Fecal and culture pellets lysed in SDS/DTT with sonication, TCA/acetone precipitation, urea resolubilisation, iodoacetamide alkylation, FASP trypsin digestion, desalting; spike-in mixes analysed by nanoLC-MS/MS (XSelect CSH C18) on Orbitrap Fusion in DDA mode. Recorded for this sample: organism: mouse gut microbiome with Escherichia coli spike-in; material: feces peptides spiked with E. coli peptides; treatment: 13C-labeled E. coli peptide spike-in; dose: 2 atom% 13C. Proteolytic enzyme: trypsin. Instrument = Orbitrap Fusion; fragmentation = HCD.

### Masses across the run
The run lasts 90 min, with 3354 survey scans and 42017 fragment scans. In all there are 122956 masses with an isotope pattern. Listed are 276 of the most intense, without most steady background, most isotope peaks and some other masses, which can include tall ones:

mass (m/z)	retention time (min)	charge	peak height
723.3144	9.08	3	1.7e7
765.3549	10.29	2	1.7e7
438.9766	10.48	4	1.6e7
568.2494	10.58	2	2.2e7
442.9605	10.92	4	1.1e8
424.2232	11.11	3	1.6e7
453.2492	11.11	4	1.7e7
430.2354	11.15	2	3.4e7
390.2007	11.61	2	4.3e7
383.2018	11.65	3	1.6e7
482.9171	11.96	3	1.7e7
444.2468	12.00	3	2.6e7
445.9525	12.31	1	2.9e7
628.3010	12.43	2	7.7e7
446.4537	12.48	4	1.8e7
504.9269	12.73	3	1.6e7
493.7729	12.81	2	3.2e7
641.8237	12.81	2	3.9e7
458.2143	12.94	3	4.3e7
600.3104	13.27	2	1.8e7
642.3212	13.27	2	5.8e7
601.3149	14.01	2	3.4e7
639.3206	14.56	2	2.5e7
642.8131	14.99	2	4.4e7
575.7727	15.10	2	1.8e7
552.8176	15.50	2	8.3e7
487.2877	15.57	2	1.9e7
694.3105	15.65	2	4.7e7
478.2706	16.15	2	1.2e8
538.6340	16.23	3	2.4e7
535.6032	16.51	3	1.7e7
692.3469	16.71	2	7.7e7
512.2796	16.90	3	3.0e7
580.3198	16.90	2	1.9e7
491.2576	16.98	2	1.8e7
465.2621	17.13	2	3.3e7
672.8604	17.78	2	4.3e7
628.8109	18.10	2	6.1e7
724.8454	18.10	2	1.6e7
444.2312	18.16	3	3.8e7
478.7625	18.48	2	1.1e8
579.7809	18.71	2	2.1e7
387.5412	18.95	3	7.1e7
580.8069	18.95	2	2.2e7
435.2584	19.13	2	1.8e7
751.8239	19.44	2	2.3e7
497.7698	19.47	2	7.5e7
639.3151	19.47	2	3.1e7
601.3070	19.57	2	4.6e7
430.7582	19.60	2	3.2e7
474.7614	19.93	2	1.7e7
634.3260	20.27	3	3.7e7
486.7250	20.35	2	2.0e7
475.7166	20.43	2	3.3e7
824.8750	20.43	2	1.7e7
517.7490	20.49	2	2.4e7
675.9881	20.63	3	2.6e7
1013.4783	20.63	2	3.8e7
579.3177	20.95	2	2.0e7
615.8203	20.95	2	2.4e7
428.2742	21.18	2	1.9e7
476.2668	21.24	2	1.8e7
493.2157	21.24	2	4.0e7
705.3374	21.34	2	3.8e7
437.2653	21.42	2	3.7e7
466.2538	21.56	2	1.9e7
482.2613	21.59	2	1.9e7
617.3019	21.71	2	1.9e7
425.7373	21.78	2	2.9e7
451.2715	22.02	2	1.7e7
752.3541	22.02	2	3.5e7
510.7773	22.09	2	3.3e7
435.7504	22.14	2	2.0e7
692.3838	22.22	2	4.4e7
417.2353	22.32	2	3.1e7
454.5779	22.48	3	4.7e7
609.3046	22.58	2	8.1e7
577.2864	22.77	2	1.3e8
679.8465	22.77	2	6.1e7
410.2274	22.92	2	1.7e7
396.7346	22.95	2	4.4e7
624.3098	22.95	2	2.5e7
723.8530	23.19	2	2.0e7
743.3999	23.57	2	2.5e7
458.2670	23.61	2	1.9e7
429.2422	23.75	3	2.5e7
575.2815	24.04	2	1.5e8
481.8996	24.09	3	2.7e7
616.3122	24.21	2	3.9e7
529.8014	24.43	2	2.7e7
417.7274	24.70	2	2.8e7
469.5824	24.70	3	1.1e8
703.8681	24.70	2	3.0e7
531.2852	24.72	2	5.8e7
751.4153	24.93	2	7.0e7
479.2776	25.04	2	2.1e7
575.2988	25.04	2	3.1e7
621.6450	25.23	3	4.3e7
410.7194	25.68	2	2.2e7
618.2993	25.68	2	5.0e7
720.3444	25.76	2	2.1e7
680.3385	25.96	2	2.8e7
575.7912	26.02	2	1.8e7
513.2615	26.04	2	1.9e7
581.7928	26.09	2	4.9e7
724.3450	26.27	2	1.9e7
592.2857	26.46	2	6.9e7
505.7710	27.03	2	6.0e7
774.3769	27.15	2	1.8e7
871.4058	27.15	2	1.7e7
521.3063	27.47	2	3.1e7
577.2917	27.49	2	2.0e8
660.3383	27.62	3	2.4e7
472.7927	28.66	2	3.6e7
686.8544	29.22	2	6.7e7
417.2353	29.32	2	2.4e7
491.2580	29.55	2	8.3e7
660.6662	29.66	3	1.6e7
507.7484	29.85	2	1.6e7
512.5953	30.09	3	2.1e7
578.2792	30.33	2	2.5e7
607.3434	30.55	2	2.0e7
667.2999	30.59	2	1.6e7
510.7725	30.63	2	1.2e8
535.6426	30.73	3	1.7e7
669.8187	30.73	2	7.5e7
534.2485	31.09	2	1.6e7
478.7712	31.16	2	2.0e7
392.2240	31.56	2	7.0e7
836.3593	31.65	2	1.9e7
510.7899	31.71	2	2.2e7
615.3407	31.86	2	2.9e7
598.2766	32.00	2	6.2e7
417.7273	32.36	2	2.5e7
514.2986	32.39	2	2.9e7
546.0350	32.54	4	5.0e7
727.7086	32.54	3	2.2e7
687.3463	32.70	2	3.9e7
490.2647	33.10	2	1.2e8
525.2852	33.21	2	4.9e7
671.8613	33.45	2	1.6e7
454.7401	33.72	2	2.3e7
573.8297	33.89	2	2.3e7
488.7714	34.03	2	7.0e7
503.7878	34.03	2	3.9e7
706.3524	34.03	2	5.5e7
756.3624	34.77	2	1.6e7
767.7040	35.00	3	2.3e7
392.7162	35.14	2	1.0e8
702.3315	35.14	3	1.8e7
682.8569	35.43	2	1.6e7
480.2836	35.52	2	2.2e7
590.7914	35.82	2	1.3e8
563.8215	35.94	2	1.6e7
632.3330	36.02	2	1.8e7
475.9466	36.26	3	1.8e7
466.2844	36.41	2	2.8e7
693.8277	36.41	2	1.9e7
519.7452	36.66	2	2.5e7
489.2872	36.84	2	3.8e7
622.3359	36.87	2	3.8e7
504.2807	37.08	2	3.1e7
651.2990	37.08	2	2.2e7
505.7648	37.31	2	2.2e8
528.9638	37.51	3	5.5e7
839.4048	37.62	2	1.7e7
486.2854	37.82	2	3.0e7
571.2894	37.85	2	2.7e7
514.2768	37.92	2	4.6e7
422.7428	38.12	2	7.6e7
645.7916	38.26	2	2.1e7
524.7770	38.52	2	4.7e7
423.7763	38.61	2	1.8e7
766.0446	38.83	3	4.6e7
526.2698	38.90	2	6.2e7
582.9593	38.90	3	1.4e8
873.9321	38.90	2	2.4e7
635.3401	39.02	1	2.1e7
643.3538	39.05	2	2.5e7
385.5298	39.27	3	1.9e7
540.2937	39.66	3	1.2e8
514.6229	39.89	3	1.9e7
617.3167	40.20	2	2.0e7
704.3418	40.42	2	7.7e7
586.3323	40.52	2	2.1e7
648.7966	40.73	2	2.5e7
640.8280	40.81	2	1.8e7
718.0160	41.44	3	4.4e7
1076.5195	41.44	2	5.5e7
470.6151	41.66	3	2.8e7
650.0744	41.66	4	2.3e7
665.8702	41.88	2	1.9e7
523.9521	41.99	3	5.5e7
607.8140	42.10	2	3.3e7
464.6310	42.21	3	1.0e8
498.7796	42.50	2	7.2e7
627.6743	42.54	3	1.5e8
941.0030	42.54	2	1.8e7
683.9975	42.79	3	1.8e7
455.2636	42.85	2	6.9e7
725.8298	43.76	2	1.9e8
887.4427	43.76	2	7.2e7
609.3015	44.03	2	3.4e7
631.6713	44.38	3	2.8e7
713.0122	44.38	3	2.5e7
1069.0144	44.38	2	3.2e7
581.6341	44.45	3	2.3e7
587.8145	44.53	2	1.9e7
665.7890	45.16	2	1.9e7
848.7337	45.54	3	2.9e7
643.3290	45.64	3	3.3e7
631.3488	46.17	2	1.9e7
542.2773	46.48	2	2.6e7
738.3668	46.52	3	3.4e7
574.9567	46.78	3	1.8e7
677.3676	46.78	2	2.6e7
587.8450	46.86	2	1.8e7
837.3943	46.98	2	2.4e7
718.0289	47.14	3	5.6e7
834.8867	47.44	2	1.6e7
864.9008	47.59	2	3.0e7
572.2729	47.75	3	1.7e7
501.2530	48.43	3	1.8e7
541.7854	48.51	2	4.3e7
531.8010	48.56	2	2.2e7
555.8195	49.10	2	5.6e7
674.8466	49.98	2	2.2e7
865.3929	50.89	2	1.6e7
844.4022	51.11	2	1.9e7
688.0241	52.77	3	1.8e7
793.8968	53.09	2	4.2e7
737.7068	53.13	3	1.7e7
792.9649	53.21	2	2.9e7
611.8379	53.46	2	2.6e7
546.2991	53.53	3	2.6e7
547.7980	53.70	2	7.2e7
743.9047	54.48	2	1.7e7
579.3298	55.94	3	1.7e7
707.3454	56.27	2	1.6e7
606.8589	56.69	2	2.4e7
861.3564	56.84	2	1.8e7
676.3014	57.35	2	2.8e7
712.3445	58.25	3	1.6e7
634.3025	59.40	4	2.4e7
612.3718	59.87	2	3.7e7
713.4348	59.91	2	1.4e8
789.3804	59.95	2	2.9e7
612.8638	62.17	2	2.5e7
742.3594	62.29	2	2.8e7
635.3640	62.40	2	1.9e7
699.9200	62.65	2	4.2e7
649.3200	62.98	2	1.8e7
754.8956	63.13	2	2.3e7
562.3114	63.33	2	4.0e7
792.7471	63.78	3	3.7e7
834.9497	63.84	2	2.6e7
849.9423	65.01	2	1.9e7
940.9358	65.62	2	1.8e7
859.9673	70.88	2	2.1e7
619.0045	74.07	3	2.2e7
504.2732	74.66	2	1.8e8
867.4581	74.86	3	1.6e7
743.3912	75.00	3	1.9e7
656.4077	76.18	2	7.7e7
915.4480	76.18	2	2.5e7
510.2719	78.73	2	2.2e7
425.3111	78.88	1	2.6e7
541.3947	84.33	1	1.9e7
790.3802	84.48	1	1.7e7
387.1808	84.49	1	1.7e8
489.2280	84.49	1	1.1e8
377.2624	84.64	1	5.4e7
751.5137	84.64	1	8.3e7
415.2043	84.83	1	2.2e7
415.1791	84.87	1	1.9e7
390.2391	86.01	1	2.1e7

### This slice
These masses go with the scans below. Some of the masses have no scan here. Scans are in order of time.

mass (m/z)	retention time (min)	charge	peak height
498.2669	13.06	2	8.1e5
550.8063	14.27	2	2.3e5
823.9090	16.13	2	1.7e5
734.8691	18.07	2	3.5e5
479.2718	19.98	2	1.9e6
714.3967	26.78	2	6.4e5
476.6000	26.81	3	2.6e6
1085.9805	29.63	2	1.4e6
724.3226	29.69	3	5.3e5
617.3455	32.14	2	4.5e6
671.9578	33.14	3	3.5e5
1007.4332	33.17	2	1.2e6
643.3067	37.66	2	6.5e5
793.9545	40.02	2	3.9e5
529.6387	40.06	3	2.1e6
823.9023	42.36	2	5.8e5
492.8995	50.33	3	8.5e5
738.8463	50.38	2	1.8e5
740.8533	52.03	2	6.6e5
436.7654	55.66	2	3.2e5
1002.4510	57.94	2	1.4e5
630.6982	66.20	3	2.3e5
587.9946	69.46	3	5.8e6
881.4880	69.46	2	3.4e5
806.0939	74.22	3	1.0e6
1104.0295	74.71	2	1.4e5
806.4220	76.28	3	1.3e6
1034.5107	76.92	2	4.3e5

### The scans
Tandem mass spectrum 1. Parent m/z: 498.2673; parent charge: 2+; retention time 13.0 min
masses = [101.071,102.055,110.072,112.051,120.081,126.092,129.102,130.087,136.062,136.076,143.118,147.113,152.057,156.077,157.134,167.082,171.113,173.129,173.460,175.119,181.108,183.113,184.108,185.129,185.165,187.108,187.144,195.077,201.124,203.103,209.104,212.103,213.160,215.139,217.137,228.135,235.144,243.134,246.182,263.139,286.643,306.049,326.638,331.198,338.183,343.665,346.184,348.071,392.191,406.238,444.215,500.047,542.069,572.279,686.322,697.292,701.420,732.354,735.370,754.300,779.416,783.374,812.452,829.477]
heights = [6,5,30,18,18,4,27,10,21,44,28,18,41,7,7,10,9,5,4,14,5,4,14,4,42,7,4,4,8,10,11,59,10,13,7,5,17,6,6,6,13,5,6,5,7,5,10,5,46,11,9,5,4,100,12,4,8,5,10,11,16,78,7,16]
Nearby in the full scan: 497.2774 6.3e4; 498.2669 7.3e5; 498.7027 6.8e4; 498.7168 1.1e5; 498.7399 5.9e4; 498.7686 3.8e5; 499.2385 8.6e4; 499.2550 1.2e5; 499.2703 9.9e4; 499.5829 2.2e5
Sequence: VIPNPEGNR
Match confidence: fair, 70%
Matched peaks: 572.279 (y5) | 783.374 (y7) | 392.191 (y7++) | 185.165 (a2) | 175.119 (y1) | 286.643 (y5++) | 686.322 (y6) | 213.160 (b2) | 346.184 (y3) | 102.055 (imm E) | 343.665 (y6++)

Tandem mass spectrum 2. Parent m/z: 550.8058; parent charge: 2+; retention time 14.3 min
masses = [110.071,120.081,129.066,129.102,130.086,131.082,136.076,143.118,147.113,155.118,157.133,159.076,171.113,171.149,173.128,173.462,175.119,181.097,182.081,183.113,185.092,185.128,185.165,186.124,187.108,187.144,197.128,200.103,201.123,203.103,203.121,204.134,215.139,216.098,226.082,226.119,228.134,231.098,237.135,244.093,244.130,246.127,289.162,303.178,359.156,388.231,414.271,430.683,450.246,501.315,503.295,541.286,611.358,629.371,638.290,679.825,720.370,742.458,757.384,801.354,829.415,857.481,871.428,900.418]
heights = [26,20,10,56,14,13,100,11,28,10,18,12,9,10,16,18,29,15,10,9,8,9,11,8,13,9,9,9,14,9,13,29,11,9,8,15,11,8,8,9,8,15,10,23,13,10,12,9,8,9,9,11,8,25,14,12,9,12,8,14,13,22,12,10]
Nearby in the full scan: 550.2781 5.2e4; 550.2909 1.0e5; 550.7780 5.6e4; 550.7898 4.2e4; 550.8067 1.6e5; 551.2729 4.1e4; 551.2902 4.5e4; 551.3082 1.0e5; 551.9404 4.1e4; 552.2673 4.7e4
Sequence: DKDIQIVGGR
Match confidence: firm, 99%
Matched peaks: 175.119 (y1) | 629.371 (y6) | 857.481 (y8) | 226.119 (b2-H2O) | 359.156 (b3) | 742.458 (y7) | 388.231 (y4) | 289.162 (y3) | 501.315 (y5) | 244.130 (b2)

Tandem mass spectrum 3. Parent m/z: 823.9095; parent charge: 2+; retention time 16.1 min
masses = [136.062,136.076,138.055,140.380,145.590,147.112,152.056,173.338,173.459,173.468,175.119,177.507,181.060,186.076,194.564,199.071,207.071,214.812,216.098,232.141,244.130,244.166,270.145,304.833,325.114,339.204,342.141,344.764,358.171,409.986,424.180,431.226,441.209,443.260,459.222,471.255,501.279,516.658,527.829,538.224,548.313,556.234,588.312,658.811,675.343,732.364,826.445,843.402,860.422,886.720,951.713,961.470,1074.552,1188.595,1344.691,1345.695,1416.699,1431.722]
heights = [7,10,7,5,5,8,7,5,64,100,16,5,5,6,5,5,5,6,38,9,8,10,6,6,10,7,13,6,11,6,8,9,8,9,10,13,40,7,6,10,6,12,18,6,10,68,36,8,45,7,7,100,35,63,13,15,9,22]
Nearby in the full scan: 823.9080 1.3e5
Sequence: SQSGVNITQGSSPATGR
Match confidence: firm, 99%
Matched peaks: 961.470 (y10) | 732.364 (y8) | 1188.595 (y12) | 860.422 (y9) | 501.279 (y5) | 216.098 (b2) | 1074.552 (y11) | 1431.722 (y15) | 588.312 (y6) | 175.119 (y1) | 1345.695 (y14 iso1) | 1344.691 (y14) | 342.141 (b4-H2O) | 556.234 (b6-NH3) | 358.171 (y8-NH3++) | 675.343 (y7) | 459.222 (b5) | 431.226 (a5) | 232.141 (y2) | 441.209 (b5-H2O) | 244.130 (int. SGV) | 843.402 (y9-NH3) | 270.145 (int. PAT) | 199.071 (b2-NH3)

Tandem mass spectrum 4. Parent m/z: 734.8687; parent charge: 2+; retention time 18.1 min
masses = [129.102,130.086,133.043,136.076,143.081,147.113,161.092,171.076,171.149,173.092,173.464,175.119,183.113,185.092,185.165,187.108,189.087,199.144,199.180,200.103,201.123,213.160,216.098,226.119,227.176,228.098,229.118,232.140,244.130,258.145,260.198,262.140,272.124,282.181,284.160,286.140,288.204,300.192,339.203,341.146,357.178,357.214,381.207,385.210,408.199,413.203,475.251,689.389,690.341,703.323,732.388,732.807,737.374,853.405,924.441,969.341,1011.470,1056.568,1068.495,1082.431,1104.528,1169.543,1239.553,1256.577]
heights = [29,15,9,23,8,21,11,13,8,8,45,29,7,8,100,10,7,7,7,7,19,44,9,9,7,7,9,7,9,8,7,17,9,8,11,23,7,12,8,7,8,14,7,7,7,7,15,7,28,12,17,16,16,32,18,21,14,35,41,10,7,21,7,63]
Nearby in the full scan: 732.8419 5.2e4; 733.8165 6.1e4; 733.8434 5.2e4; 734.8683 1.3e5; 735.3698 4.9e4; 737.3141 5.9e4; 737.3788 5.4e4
Sequence: no reliable match

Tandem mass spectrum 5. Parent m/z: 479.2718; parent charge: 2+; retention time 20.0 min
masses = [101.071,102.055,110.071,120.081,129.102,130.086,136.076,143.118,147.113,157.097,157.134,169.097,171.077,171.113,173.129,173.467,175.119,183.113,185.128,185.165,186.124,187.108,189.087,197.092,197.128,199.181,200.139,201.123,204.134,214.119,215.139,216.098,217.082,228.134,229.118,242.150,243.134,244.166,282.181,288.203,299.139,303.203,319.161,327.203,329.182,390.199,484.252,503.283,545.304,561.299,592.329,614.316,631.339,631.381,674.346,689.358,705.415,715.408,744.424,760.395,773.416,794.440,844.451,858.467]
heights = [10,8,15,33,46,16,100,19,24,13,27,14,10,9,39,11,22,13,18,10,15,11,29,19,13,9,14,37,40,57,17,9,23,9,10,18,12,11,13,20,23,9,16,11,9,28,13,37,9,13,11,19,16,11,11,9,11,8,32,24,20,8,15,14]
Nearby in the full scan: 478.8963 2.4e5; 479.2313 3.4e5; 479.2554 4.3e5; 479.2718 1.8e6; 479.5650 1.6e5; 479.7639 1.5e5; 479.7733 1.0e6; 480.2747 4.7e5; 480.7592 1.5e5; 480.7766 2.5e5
Sequence: VNIQIADGK
Match confidence: firm, 99%
Matched peaks: 214.119 (b2) | 129.102 (y1-H2O) | 204.134 (y2) | 503.283 (y5) | 744.424 (y7) | 390.199 (y4) | 147.113 (y1) | 614.316 (y6-NH3) | 197.092 (b2-NH3) | 319.161 (y3) | 130.086 (y1-NH3) | 631.339 (y6) | 186.124 (a2) | 858.467 (y8) | 327.203 (b3) | 187.108 (y2-NH3) | 101.071 (imm Q)

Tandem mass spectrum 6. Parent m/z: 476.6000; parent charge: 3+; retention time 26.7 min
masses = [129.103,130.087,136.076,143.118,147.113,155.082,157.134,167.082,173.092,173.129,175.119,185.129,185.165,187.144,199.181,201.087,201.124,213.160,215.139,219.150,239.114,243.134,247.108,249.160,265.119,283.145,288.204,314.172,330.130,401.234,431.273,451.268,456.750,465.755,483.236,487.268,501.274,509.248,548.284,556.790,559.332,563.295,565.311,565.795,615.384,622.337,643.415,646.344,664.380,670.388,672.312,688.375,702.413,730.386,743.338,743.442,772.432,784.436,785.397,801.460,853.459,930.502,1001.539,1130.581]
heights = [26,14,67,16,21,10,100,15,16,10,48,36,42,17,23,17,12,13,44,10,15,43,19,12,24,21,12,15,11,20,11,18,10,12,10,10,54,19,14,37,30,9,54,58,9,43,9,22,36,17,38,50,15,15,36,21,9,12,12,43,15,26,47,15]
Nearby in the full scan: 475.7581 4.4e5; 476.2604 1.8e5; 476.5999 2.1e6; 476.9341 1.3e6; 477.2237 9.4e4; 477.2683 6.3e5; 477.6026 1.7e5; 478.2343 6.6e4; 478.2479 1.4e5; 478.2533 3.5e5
Sequence: ALIEAELEQQKR
Match confidence: firm, 99%
Matched peaks: 157.134 (a2) | 565.795 (y9++) | 501.274 (y8++) | 688.375 (y5) | 175.119 (y1) | 1001.539 (y8) | 215.139 (int. IE-CO) | 243.134 (int. IE) | 801.460 (y6) | 622.337 (y10++) | 556.790 (y9-H2O++) | 185.129 (b2) | 559.332 (y4) | 930.502 (y7) | 401.234 (y6++) | 201.087 (int. EA) | 173.092 (int. EA-CO) | 1130.581 (y9) | 314.172 (int. IEA) | 465.755 (y7++) | 784.436 (y6-NH3) | 431.273 (y3) | 330.130 (int. EAE) | 456.750 (y7-H2O++)

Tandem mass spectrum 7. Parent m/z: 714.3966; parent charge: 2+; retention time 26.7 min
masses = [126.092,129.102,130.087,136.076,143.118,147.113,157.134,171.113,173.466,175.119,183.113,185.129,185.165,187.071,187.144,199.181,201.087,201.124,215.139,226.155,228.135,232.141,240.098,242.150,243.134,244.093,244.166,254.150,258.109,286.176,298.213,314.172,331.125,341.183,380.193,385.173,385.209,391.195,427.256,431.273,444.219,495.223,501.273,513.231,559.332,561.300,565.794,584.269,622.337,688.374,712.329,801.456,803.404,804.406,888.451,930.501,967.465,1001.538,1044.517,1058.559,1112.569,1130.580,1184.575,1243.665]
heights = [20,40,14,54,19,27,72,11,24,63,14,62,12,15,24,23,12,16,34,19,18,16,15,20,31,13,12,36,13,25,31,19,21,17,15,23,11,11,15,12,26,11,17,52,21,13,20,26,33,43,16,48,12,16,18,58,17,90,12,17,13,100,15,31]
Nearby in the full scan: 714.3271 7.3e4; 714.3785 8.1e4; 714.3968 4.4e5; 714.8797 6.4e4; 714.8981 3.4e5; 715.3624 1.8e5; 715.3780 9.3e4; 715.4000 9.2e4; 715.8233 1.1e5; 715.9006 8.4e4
The same neutral mass as scan 6, at another charge and at about the same time. The peaks in common include that scan's y5, y6, y7, y8, y8++, y9, y9++ and y10++.
Sequence: ALIEAELEQQKR
Match confidence: firm, 99%
Matched peaks: 1130.580 (y9) | 1001.538 (y8) | 157.134 (a2) | 175.119 (y1) | 185.129 (b2) | 930.501 (y7) | 801.456 (y6) | 688.374 (y5) | 215.139 (int. IE-CO) | 622.337 (y10++) | 243.134 (int. IE) | 298.213 (b3) | 1243.665 (y10) | 559.332 (y4) | 565.794 (y9++) | 314.172 (int. IEA) | 501.273 (y8++) | 240.098 (int. EQ-H2O) | 427.256 (b4) | 258.109 (int. EQ) | 1112.569 (y9-H2O) | 201.087 (int. EA) | 431.273 (y3)

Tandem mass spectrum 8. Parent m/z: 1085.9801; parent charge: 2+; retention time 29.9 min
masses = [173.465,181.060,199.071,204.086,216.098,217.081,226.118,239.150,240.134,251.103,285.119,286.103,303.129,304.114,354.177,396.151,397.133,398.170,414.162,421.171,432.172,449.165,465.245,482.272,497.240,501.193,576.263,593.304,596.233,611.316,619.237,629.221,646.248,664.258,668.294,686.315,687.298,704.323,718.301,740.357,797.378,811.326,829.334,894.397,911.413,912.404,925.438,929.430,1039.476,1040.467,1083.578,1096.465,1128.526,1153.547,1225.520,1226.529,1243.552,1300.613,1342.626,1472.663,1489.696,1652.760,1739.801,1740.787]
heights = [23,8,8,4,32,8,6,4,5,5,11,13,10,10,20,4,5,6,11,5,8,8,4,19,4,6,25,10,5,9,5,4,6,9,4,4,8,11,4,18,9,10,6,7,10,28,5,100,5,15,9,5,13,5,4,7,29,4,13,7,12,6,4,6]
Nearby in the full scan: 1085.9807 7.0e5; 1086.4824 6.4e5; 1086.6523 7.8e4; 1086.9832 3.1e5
Sequence: SQSESYFVDAQPQQKEEGN
Match confidence: firm, 99%
Matched peaks: 929.430 (y8) | 216.098 (b2) | 1243.552 (y11) | 912.404 (y8-NH3) | 576.263 (y5) | 354.177 (int. QPQ) | 482.272 (int. PQQK) | 740.357 (int. PQQKEE) | 1040.467 (y9-NH3) | 1128.526 (y10) | 1342.626 (y12) | 286.103 (b3-NH3) | 1489.696 (y13) | 704.323 (y6) | 285.119 (b3-H2O) | 414.162 (b4-H2O) | 811.326 (b7-H2O) | 911.413 (y8-H2O) | 303.129 (b3) | 304.114 (int. SES) | 664.258 (b6-H2O) | 611.316 (int. PQQKE) | 687.298 (y6-NH3) | 217.081 (int. SE) | 432.172 (b4) | 199.071 (b2-NH3) | 1226.529 (y11-NH3) | 1472.663 (y13-NH3) | 501.193 (b5-H2O) | 829.334 (b7) | 398.170 (int. SYF) | 1652.760 (y14) | 226.118 (int. QP) | 251.103 (int. SY) | 1096.465 (b10-H2O) | 1039.476 (y9-H2O) | 686.315 (y6-H2O) | 497.240 (int. SYFV)

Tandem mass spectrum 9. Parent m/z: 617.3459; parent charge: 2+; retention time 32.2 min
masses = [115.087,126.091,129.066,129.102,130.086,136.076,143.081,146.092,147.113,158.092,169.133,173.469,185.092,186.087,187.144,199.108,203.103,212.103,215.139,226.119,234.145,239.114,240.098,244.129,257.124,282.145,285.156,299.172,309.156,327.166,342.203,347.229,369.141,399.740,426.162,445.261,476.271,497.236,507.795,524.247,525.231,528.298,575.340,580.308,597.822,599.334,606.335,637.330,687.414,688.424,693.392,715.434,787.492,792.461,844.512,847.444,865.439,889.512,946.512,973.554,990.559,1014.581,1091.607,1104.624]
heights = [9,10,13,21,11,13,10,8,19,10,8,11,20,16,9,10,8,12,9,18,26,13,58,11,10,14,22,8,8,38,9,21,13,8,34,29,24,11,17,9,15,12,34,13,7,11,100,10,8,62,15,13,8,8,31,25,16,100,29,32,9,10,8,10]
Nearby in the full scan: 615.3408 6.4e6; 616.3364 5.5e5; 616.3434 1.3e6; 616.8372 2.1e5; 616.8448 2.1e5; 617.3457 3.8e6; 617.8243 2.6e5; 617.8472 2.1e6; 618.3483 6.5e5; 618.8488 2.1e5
Sequence: AATTPVLAQSFK
Match confidence: firm, 99%
Matched peaks: 889.512 (y8) | 327.166 (b4-H2O) | 445.261 (y8++) | 129.102 (y1-H2O) | 147.113 (y1) | 226.119 (b3-H2O) | 693.392 (y6) | 580.308 (y5) | 244.129 (b3) | 130.086 (y1-NH3) | 143.081 (b2) | 990.559 (y9) | 115.087 (a2) | 1091.607 (y10) | 792.461 (y7)
Probable second peptide in the scan: NAVVC[+57.0215]AVQLTR, charge 2, m/z 615.84; its peaks: 186.087 (b2) | 285.156 (b3) | 687.414 (y6) | 847.444 (y7) | 946.512 (y8)

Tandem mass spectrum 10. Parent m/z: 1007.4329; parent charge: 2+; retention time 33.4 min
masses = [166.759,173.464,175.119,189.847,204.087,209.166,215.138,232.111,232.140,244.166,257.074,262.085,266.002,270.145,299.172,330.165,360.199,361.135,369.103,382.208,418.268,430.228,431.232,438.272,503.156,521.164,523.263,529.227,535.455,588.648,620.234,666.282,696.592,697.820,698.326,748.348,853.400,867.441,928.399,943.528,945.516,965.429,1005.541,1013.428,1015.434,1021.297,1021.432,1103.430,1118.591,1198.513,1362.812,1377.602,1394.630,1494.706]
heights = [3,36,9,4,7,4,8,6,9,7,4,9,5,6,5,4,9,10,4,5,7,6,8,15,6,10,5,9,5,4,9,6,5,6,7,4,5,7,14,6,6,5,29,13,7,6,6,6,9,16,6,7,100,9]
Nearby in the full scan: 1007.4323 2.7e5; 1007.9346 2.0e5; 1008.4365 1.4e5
Sequence: SGDTC[+57.0215]VPVGQC[+57.0215]GC[+57.0215]LYQGR
Match confidence: firm, 99%
Matched peaks: 1394.630 (y12) | 1198.513 (y10) | 1013.428 (y8) | 521.164 (b5) | 361.135 (b4) | 360.199 (y3) | 232.140 (y2) | 620.234 (b6) | 175.119 (y1) | 262.085 (int. TC[+57.0215]) | 1377.602 (y12-NH3) | 698.326 (y12++ iso1) | 503.156 (b5-H2O) | 697.820 (y12++) | 382.208 (int. PVGQ) | 853.400 (y7) | 523.263 (y4)

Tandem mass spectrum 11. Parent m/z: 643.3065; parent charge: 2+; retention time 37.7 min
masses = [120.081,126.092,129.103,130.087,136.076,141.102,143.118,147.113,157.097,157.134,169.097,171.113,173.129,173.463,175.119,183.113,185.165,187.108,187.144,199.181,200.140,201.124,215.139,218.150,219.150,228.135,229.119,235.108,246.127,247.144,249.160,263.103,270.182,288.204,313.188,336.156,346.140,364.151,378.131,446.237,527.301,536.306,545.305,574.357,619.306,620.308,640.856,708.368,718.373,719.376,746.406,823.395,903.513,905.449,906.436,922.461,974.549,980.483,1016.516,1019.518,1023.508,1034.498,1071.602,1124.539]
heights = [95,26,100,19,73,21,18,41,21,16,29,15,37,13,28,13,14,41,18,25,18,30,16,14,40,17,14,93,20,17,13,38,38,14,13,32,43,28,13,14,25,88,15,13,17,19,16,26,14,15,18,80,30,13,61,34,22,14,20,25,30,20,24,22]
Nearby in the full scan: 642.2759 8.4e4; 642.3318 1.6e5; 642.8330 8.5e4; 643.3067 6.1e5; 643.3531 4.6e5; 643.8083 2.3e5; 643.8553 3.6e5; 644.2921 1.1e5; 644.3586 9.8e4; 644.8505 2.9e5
Sequence: unidentified

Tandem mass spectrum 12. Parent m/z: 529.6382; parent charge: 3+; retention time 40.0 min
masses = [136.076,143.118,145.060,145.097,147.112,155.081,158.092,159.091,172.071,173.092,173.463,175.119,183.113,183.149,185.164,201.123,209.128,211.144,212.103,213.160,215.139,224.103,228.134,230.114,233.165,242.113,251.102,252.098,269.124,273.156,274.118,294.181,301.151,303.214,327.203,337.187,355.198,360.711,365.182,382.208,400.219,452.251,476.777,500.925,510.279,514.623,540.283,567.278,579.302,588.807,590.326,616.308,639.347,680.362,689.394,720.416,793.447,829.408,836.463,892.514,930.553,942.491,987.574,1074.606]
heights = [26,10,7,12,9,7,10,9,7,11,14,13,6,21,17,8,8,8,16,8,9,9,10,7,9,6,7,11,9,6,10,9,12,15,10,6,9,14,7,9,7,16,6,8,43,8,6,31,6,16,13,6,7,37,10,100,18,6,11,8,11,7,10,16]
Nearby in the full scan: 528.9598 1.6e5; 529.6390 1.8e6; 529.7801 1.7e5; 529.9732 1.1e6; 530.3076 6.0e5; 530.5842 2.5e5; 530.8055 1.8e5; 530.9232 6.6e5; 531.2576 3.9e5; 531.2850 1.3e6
Sequence: ATGAVISGPIPLPTHR
Match confidence: firm, 99%
Matched peaks: 720.416 (y6) | 510.279 (y4) | 212.103 (b3-H2O) | 1074.606 (y10) | 360.711 (y6++) | 175.119 (y1) | 145.097 (a2) | 301.151 (b4) | 930.553 (y8) | 173.092 (b2) | 158.092 (y1-NH3) | 228.134 (int. GAV) | 987.574 (y9) | 224.103 (int. SGP-H2O) | 382.208 (b5-H2O) | 355.198 (int. ISGP) | 639.347 (b8-H2O) | 155.081 (b2-H2O) | 400.219 (b5) | 230.114 (b3) | 242.113 (int. SGP) | 273.156 (a4)

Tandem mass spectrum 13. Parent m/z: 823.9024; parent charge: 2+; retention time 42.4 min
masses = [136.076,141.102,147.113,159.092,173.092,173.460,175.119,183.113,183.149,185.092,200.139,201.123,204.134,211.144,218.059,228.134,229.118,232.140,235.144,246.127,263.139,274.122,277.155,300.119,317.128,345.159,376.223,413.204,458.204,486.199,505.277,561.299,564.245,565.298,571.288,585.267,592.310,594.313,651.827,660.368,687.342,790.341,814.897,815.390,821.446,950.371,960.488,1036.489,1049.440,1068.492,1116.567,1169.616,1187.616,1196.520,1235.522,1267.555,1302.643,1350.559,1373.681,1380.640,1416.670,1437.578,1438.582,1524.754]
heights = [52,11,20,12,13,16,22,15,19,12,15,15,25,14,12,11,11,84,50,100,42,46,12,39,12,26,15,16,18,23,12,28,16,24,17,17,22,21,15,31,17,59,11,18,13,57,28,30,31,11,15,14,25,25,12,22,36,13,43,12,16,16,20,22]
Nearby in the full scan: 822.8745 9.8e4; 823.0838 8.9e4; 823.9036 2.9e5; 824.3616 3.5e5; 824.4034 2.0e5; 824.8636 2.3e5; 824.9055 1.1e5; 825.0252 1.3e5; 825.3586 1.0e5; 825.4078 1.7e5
Sequence: no peptide assigned

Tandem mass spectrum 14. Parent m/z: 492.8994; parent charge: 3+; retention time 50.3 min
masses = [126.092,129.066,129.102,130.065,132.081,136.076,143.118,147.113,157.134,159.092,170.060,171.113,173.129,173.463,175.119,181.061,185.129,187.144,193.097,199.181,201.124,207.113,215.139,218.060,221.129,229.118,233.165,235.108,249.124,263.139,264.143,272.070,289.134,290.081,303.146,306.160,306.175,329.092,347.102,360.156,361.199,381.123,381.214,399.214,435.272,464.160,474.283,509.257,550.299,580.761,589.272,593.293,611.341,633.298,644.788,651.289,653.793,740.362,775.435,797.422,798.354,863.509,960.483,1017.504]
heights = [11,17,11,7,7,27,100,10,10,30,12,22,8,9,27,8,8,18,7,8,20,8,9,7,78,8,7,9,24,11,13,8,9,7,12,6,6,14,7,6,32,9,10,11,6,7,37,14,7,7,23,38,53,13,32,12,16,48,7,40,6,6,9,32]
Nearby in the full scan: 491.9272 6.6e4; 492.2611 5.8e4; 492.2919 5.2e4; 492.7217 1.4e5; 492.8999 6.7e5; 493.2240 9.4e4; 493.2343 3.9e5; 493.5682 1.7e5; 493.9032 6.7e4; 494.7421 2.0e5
Sequence: AVEC[+57.0215]GYWHLWR
Match confidence: firm, 99%
Matched peaks: 143.118 (a2) | 611.341 (y4) | 797.422 (y5) | 474.283 (y3) | 1017.504 (y7) | 361.199 (y2) | 644.788 (y9-H2O++) | 159.092 (imm W) | 175.119 (y1) | 136.076 (imm Y) | 589.272 (y8++) | 171.113 (b2) | 201.124 (int. VE-CO) | 653.793 (y9++) | 509.257 (y7++) | 329.092 (int. EC[+57.0215]G-H2O) | 399.214 (y5++) | 960.483 (y6) | 381.123 (int. C[+57.0215]GY) | 229.118 (int. VE) | 272.070 (int. EC[+57.0215]-H2O) | 580.761 (y8-NH3++) | 347.102 (int. EC[+57.0215]G) | 290.081 (int. EC[+57.0215]) | 218.060 (int. C[+57.0215]G) | 306.175 (y4++)

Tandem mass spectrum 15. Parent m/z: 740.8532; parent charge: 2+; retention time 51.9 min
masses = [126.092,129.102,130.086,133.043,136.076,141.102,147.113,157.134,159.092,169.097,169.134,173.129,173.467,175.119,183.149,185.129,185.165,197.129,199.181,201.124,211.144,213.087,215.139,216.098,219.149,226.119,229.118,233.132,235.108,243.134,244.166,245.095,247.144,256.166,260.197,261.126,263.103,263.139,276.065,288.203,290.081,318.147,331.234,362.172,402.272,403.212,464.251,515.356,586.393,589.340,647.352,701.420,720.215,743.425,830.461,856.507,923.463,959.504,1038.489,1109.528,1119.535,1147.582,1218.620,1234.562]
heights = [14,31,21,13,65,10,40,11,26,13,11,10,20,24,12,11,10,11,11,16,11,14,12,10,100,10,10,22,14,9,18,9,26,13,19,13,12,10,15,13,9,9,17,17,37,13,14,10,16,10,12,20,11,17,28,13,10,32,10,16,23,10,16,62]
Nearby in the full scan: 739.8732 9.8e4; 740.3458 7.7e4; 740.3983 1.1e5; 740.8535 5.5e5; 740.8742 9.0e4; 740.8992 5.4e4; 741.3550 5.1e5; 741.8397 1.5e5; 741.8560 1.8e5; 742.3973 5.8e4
Sequence: VFDC[+57.0215]EEDAIAAIK
Match confidence: firm, 99%
Matched peaks: 219.149 (a2) | 1234.562 (y11) | 147.113 (y1) | 402.272 (y4) | 959.504 (y9) | 129.102 (y1-H2O) | 830.461 (y8) | 247.144 (b2) | 1119.535 (y10) | 130.086 (y1-NH3) | 701.420 (y7) | 260.197 (y2) | 331.234 (y3) | 362.172 (b3) | 586.393 (y6) | 133.043 (imm C(cam)) | 256.166 (int. AIA) | 515.356 (y5)

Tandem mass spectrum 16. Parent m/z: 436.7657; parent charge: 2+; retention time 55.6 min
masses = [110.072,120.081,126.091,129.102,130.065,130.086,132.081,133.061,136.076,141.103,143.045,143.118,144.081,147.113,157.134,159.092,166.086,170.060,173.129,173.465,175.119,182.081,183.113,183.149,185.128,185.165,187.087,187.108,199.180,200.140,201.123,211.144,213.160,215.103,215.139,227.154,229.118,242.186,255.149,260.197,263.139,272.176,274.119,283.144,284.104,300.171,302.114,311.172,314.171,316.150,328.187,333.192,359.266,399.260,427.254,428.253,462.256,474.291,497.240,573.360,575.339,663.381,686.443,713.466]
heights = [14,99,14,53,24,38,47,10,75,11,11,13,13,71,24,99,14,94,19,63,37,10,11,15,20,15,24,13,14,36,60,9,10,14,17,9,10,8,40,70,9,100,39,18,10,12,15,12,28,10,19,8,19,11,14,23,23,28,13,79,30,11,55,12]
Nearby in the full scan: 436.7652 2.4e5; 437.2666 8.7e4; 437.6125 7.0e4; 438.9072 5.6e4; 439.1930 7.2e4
Sequence: WIVDVLK
Match confidence: firm, 99%
Matched peaks: 272.176 (a2) | 159.092 (imm W) | 573.360 (y5) | 147.113 (y1) | 260.197 (y2) | 686.443 (y6) | 129.102 (y1-H2O) | 130.086 (y1-NH3) | 314.171 (int. VDV) | 474.291 (y4) | 428.253 (prec-NH3++) | 359.266 (y3) | 328.187 (int. IVD) | 427.254 (int. IVDV) | 300.171 (b2) | 242.186 (y2-H2O)

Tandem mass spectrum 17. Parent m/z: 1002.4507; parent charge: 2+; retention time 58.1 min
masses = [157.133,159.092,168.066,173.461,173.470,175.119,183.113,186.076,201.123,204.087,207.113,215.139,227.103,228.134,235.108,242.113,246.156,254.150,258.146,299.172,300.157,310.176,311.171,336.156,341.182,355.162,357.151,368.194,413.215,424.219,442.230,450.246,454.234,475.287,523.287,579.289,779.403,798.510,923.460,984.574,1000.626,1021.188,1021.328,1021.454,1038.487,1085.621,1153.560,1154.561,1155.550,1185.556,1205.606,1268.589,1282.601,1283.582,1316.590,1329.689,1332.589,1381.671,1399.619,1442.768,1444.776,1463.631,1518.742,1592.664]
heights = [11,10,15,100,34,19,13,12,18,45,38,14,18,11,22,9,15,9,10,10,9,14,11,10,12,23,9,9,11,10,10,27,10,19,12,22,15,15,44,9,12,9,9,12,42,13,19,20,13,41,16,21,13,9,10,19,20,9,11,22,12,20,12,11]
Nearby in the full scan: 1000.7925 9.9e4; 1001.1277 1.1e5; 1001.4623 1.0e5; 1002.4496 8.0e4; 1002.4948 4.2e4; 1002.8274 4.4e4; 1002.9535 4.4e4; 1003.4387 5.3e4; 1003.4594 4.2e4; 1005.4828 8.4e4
Sequence: ALNNQMM[+15.9949]FDGSSIEGFAR
Match confidence: fair, 65%
Not ruled out: ALNNQM[+15.9949]MFDGSSIEGFAR (speculative, 35%)
Matched peaks, assuming the first: 923.460 (y9) | 1038.487 (y10) | 1185.556 (y11) | 450.246 (y4) | 579.289 (y5) | 1268.589 (y12-CH4SO) | 1463.631 (y13) | 1332.589 (y12) | 175.119 (y1) | 779.403 (y7) | 246.156 (y2) | 1021.454 (y10-NH3) | 157.133 (a2) | 413.215 (b4) | 299.172 (b3) | 300.157 (int. IEG) | 357.151 (int. NNQ)

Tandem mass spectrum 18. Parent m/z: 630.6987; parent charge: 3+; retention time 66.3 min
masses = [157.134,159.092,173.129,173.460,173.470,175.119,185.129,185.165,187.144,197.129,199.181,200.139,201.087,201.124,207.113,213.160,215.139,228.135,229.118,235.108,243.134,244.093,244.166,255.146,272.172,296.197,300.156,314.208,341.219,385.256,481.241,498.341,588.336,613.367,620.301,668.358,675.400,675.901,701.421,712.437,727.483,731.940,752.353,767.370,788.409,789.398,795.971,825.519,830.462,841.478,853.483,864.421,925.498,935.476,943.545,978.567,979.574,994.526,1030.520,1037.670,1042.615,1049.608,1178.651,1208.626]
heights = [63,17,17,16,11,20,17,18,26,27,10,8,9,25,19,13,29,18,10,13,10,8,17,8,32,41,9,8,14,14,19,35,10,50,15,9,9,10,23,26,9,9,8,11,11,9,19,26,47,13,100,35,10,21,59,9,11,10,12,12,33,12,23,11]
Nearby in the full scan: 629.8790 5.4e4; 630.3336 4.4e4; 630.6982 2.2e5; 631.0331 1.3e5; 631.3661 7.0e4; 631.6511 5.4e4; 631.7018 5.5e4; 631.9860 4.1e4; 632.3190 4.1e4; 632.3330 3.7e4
Sequence: AIN[+0.9840]QIRPLAAEVDLIPR
Match confidence: firm, 99%
Matched peaks: 853.483 (y15++) | 157.134 (a2) | 613.367 (y5) | 498.341 (y4) | 272.172 (y2) | 712.437 (y6) | 1178.651 (b11) | 175.119 (y1) | 795.971 (y14++) | 185.129 (b2) | 385.256 (y3) | 841.478 (y7) | 1049.608 (b10) | 979.574 (b9 iso1) | 675.901 (y12++ iso1) | 731.940 (y13++) | 300.156 (b3) | 978.567 (b9) | 675.400 (y12++) | 255.146 (y2-NH3)

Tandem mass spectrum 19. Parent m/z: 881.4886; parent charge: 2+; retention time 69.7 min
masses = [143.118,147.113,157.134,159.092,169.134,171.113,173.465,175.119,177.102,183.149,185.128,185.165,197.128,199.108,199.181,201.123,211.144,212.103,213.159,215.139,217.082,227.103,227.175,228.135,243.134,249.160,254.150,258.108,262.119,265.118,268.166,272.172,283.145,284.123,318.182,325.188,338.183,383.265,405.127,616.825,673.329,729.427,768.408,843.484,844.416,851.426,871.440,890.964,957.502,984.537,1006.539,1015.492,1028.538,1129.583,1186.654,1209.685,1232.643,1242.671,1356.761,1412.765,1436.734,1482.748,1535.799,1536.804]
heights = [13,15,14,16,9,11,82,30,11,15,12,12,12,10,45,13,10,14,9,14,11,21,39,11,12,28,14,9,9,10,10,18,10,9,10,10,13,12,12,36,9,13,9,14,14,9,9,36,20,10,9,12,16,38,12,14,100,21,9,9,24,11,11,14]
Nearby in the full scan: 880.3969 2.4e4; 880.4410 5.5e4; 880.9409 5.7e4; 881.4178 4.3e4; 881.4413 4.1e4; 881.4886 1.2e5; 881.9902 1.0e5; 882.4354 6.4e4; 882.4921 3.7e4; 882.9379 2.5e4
Sequence: LIVGFPEYGHTFILR
Match confidence: firm, 99%
Matched peaks: 1232.643 (y10) | 199.181 (a2) | 227.175 (b2) | 616.825 (y10++) | 175.119 (y1) | 1436.734 (y12) | 1536.804 (y13 iso1) | 843.484 (y7) | 383.265 (b4) | 1535.799 (y13) | 1006.539 (y8) | 768.408 (y13++)

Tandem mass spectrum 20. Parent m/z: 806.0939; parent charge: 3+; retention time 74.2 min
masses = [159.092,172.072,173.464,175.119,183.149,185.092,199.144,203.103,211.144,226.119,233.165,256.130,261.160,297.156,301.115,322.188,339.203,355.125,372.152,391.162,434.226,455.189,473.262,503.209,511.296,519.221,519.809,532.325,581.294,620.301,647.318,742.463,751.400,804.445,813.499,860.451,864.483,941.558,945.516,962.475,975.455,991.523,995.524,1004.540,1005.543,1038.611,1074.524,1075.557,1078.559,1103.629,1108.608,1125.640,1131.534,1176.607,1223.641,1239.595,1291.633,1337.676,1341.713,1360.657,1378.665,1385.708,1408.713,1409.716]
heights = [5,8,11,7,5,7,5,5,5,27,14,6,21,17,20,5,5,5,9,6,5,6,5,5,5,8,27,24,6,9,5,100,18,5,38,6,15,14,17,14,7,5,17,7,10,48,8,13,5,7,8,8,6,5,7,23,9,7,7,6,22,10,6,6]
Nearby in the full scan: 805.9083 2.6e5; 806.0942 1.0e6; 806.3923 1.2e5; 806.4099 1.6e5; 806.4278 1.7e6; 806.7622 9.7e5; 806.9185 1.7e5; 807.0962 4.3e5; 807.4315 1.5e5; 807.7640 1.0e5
Sequence: NGEAFKPAFLTDSPQAPLPIFR
Match confidence: firm, 99%
Matched peaks: 742.463 (y6) | 1038.611 (y9) | 813.499 (y7) | 519.809 (y9++) | 226.119 (int. PQ) | 532.325 (y4) | 1378.665 (b13) | 261.160 (int. FL) | 301.115 (b3) | 297.156 (int. PQA) | 962.475 (b9) | 941.558 (y8) | 233.165 (int. FL-CO) | 1075.557 (b10) | 372.152 (b4) | 1291.633 (b12) | 1108.608 (y10-NH3) | 519.221 (b5) | 1125.640 (y10) | 172.072 (b2) | 185.092 (int. SP) | 1341.713 (y12) | 175.119 (y1) | 1223.641 (y11-NH3) | 1360.657 (b13-H2O) | 183.149 (int. PL-CO) | 511.296 (y9-NH3++) | 322.188 (y2) | 211.144 (int. PL) | 1176.607 (b11) | 647.318 (b6) | 355.125 (b4-NH3)

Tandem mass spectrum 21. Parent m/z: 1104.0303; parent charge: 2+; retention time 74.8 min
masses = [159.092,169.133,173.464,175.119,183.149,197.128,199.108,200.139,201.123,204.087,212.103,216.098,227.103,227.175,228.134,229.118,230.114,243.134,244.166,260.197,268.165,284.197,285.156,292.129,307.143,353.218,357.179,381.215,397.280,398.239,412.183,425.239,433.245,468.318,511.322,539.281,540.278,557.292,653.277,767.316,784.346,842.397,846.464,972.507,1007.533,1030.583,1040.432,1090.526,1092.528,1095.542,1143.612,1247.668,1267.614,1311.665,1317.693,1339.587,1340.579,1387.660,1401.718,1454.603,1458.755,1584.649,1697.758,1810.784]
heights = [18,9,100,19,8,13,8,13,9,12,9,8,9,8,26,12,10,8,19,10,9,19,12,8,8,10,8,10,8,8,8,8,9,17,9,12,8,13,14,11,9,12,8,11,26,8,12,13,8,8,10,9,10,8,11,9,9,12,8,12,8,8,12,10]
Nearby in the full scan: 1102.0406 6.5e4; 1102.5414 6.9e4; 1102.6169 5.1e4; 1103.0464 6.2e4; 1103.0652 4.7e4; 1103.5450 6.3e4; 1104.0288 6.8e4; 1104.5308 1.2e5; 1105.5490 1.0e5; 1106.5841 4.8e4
Sequence: GLIINLEDGEIC[+57.0215]LNSMQC[+57.0215]K
Match confidence: good, 90%
Matched peaks: 284.197 (b3) | 653.277 (y5) | 1040.432 (y8) | 1454.603 (y12) | 767.316 (y6) | 1810.784 (y15) | 1340.579 (y11 iso1) | 1339.587 (y11) | 511.322 (b5) | 307.143 (y2) | 397.280 (b4)

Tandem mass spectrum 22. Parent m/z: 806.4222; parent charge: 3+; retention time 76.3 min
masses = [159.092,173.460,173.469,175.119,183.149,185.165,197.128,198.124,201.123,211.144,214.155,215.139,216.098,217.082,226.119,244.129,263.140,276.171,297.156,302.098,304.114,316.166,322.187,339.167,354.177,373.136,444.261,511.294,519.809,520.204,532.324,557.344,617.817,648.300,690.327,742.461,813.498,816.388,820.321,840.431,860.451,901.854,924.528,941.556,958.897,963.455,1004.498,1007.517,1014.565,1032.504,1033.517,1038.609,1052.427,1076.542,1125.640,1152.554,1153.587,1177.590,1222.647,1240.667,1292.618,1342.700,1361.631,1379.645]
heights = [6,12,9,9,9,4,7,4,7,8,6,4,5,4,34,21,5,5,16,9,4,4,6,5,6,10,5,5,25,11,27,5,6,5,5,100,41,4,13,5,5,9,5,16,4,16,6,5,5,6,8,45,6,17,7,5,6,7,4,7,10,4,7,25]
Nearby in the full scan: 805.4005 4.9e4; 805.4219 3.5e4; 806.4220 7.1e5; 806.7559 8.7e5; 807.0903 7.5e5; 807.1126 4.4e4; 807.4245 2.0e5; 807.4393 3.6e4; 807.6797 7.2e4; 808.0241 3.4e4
Against scan 20, the neutral mass is about 0.98 Da heavier. Recurring here: that scan's y2, y4, y6, y7, y8, y9, y9++ and y10. Moved by the same mass: scan 20's b3 to 302.098, b4 to 373.136, b5 to 520.204, b6 to 648.300, b9 to 963.455.
Sequence: N[+0.9840]GEAFKPAFLTDSPQAPLPIFR
Match confidence: firm, 98%
Matched peaks: 742.461 (y6) | 1038.609 (y9) | 813.498 (y7) | 226.119 (int. PQ) | 532.324 (y4) | 519.809 (y9++) | 1379.645 (b13) | 1076.542 (b10) | 297.156 (int. PQA) | 963.455 (b9) | 941.556 (y8) | 520.204 (b5) | 1292.618 (b12) | 373.136 (b4) | 183.149 (int. PL-CO) | 302.098 (b3) | 175.119 (y1) | 211.144 (int. PL) | 1240.667 (y11) | 197.128 (int. LT-H2O) | 1361.631 (b13-H2O) | 1125.640 (y10) | 1177.590 (b11) | 322.187 (y2) | 511.294 (y9-NH3++) | 648.300 (b6) | 924.528 (y8-NH3) | 690.327 (b13++) | 444.261 (int. AFKP) | 276.171 (int. FK) | 316.166 (int. PAF) | 198.124 (int. PQ-CO) | 304.114 (int. TDS) | 215.139 (int. LT) | 217.082 (int. TD) | 816.388 (b8)

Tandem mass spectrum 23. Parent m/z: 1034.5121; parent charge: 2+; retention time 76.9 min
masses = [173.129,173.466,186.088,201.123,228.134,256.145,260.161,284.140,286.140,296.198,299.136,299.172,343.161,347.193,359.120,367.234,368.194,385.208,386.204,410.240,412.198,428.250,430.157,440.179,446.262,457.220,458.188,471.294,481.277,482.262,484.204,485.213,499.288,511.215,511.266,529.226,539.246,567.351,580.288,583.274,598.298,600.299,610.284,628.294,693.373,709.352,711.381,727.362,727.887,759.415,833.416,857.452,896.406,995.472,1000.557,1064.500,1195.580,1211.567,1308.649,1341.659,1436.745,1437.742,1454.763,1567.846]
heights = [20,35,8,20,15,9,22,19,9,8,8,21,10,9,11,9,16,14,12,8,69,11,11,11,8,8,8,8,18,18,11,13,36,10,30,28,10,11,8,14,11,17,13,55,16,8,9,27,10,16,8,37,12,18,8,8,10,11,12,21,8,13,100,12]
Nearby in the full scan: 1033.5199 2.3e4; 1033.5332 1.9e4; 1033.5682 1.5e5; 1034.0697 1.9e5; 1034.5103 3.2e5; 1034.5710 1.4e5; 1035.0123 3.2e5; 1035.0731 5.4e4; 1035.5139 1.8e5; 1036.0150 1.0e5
Sequence: VVGGEDAVPNSWPWQVSLQ
Match confidence: good, 90%
Matched peaks: 412.198 (int. PWQ) | 628.294 (b7) | 857.452 (y7) | 511.266 (int. PWQV) | 727.362 (b8) | 260.161 (y2) | 1341.659 (y11) | 600.299 (a7) | 610.284 (b7-H2O) | 485.213 (int. PNSW) | 359.120 (int. GGED) | 598.298 (int. PWQVS) | 1211.567 (b12) | 428.250 (y4-H2O) | 539.246 (b6-H2O) | 343.161 (int. VGGE) | 711.381 (int. PWQVSL) | 286.140 (int. DAV) | 347.193 (y3) | 299.136 (int. PNS) | 709.352 (b8-H2O) | 446.262 (y4)

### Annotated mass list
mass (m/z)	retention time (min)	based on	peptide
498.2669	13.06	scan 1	VIPNPEGNR (uncertain)
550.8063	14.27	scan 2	DKDIQIVGGR
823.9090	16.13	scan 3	SQSGVNITQGSSPATGR
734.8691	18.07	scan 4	unassigned
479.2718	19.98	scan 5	VNIQIADGK
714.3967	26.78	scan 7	ALIEAELEQQKR
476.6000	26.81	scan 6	ALIEAELEQQKR
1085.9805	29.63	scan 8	SQSESYFVDAQPQQKEEGN
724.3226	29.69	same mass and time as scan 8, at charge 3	SQSESYFVDAQPQQKEEGN
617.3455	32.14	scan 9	AATTPVLAQSFK
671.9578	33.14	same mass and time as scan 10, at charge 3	SGDTC[+57.0215]VPVGQC[+57.0215]GC[+57.0215]LYQGR
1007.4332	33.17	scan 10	SGDTC[+57.0215]VPVGQC[+57.0215]GC[+57.0215]LYQGR
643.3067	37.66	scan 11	unassigned
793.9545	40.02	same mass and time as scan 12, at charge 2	ATGAVISGPIPLPTHR
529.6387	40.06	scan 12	ATGAVISGPIPLPTHR
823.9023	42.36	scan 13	unassigned
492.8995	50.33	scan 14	AVEC[+57.0215]GYWHLWR
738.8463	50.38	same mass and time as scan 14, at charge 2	AVEC[+57.0215]GYWHLWR
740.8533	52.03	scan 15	VFDC[+57.0215]EEDAIAAIK
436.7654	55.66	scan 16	WIVDVLK
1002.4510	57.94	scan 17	ALNNQMM[+15.9949]FDGSSIEGFAR (site uncertain)
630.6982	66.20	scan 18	AIN[+0.9840]QIRPLAAEVDLIPR
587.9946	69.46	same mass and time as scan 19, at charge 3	LIVGFPEYGHTFILR
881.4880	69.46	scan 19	LIVGFPEYGHTFILR
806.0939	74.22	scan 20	NGEAFKPAFLTDSPQAPLPIFR
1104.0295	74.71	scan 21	GLIINLEDGEIC[+57.0215]LNSMQC[+57.0215]K
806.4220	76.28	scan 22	N[+0.9840]GEAFKPAFLTDSPQAPLPIFR
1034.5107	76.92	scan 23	VVGGEDAVPNSWPWQVSLQ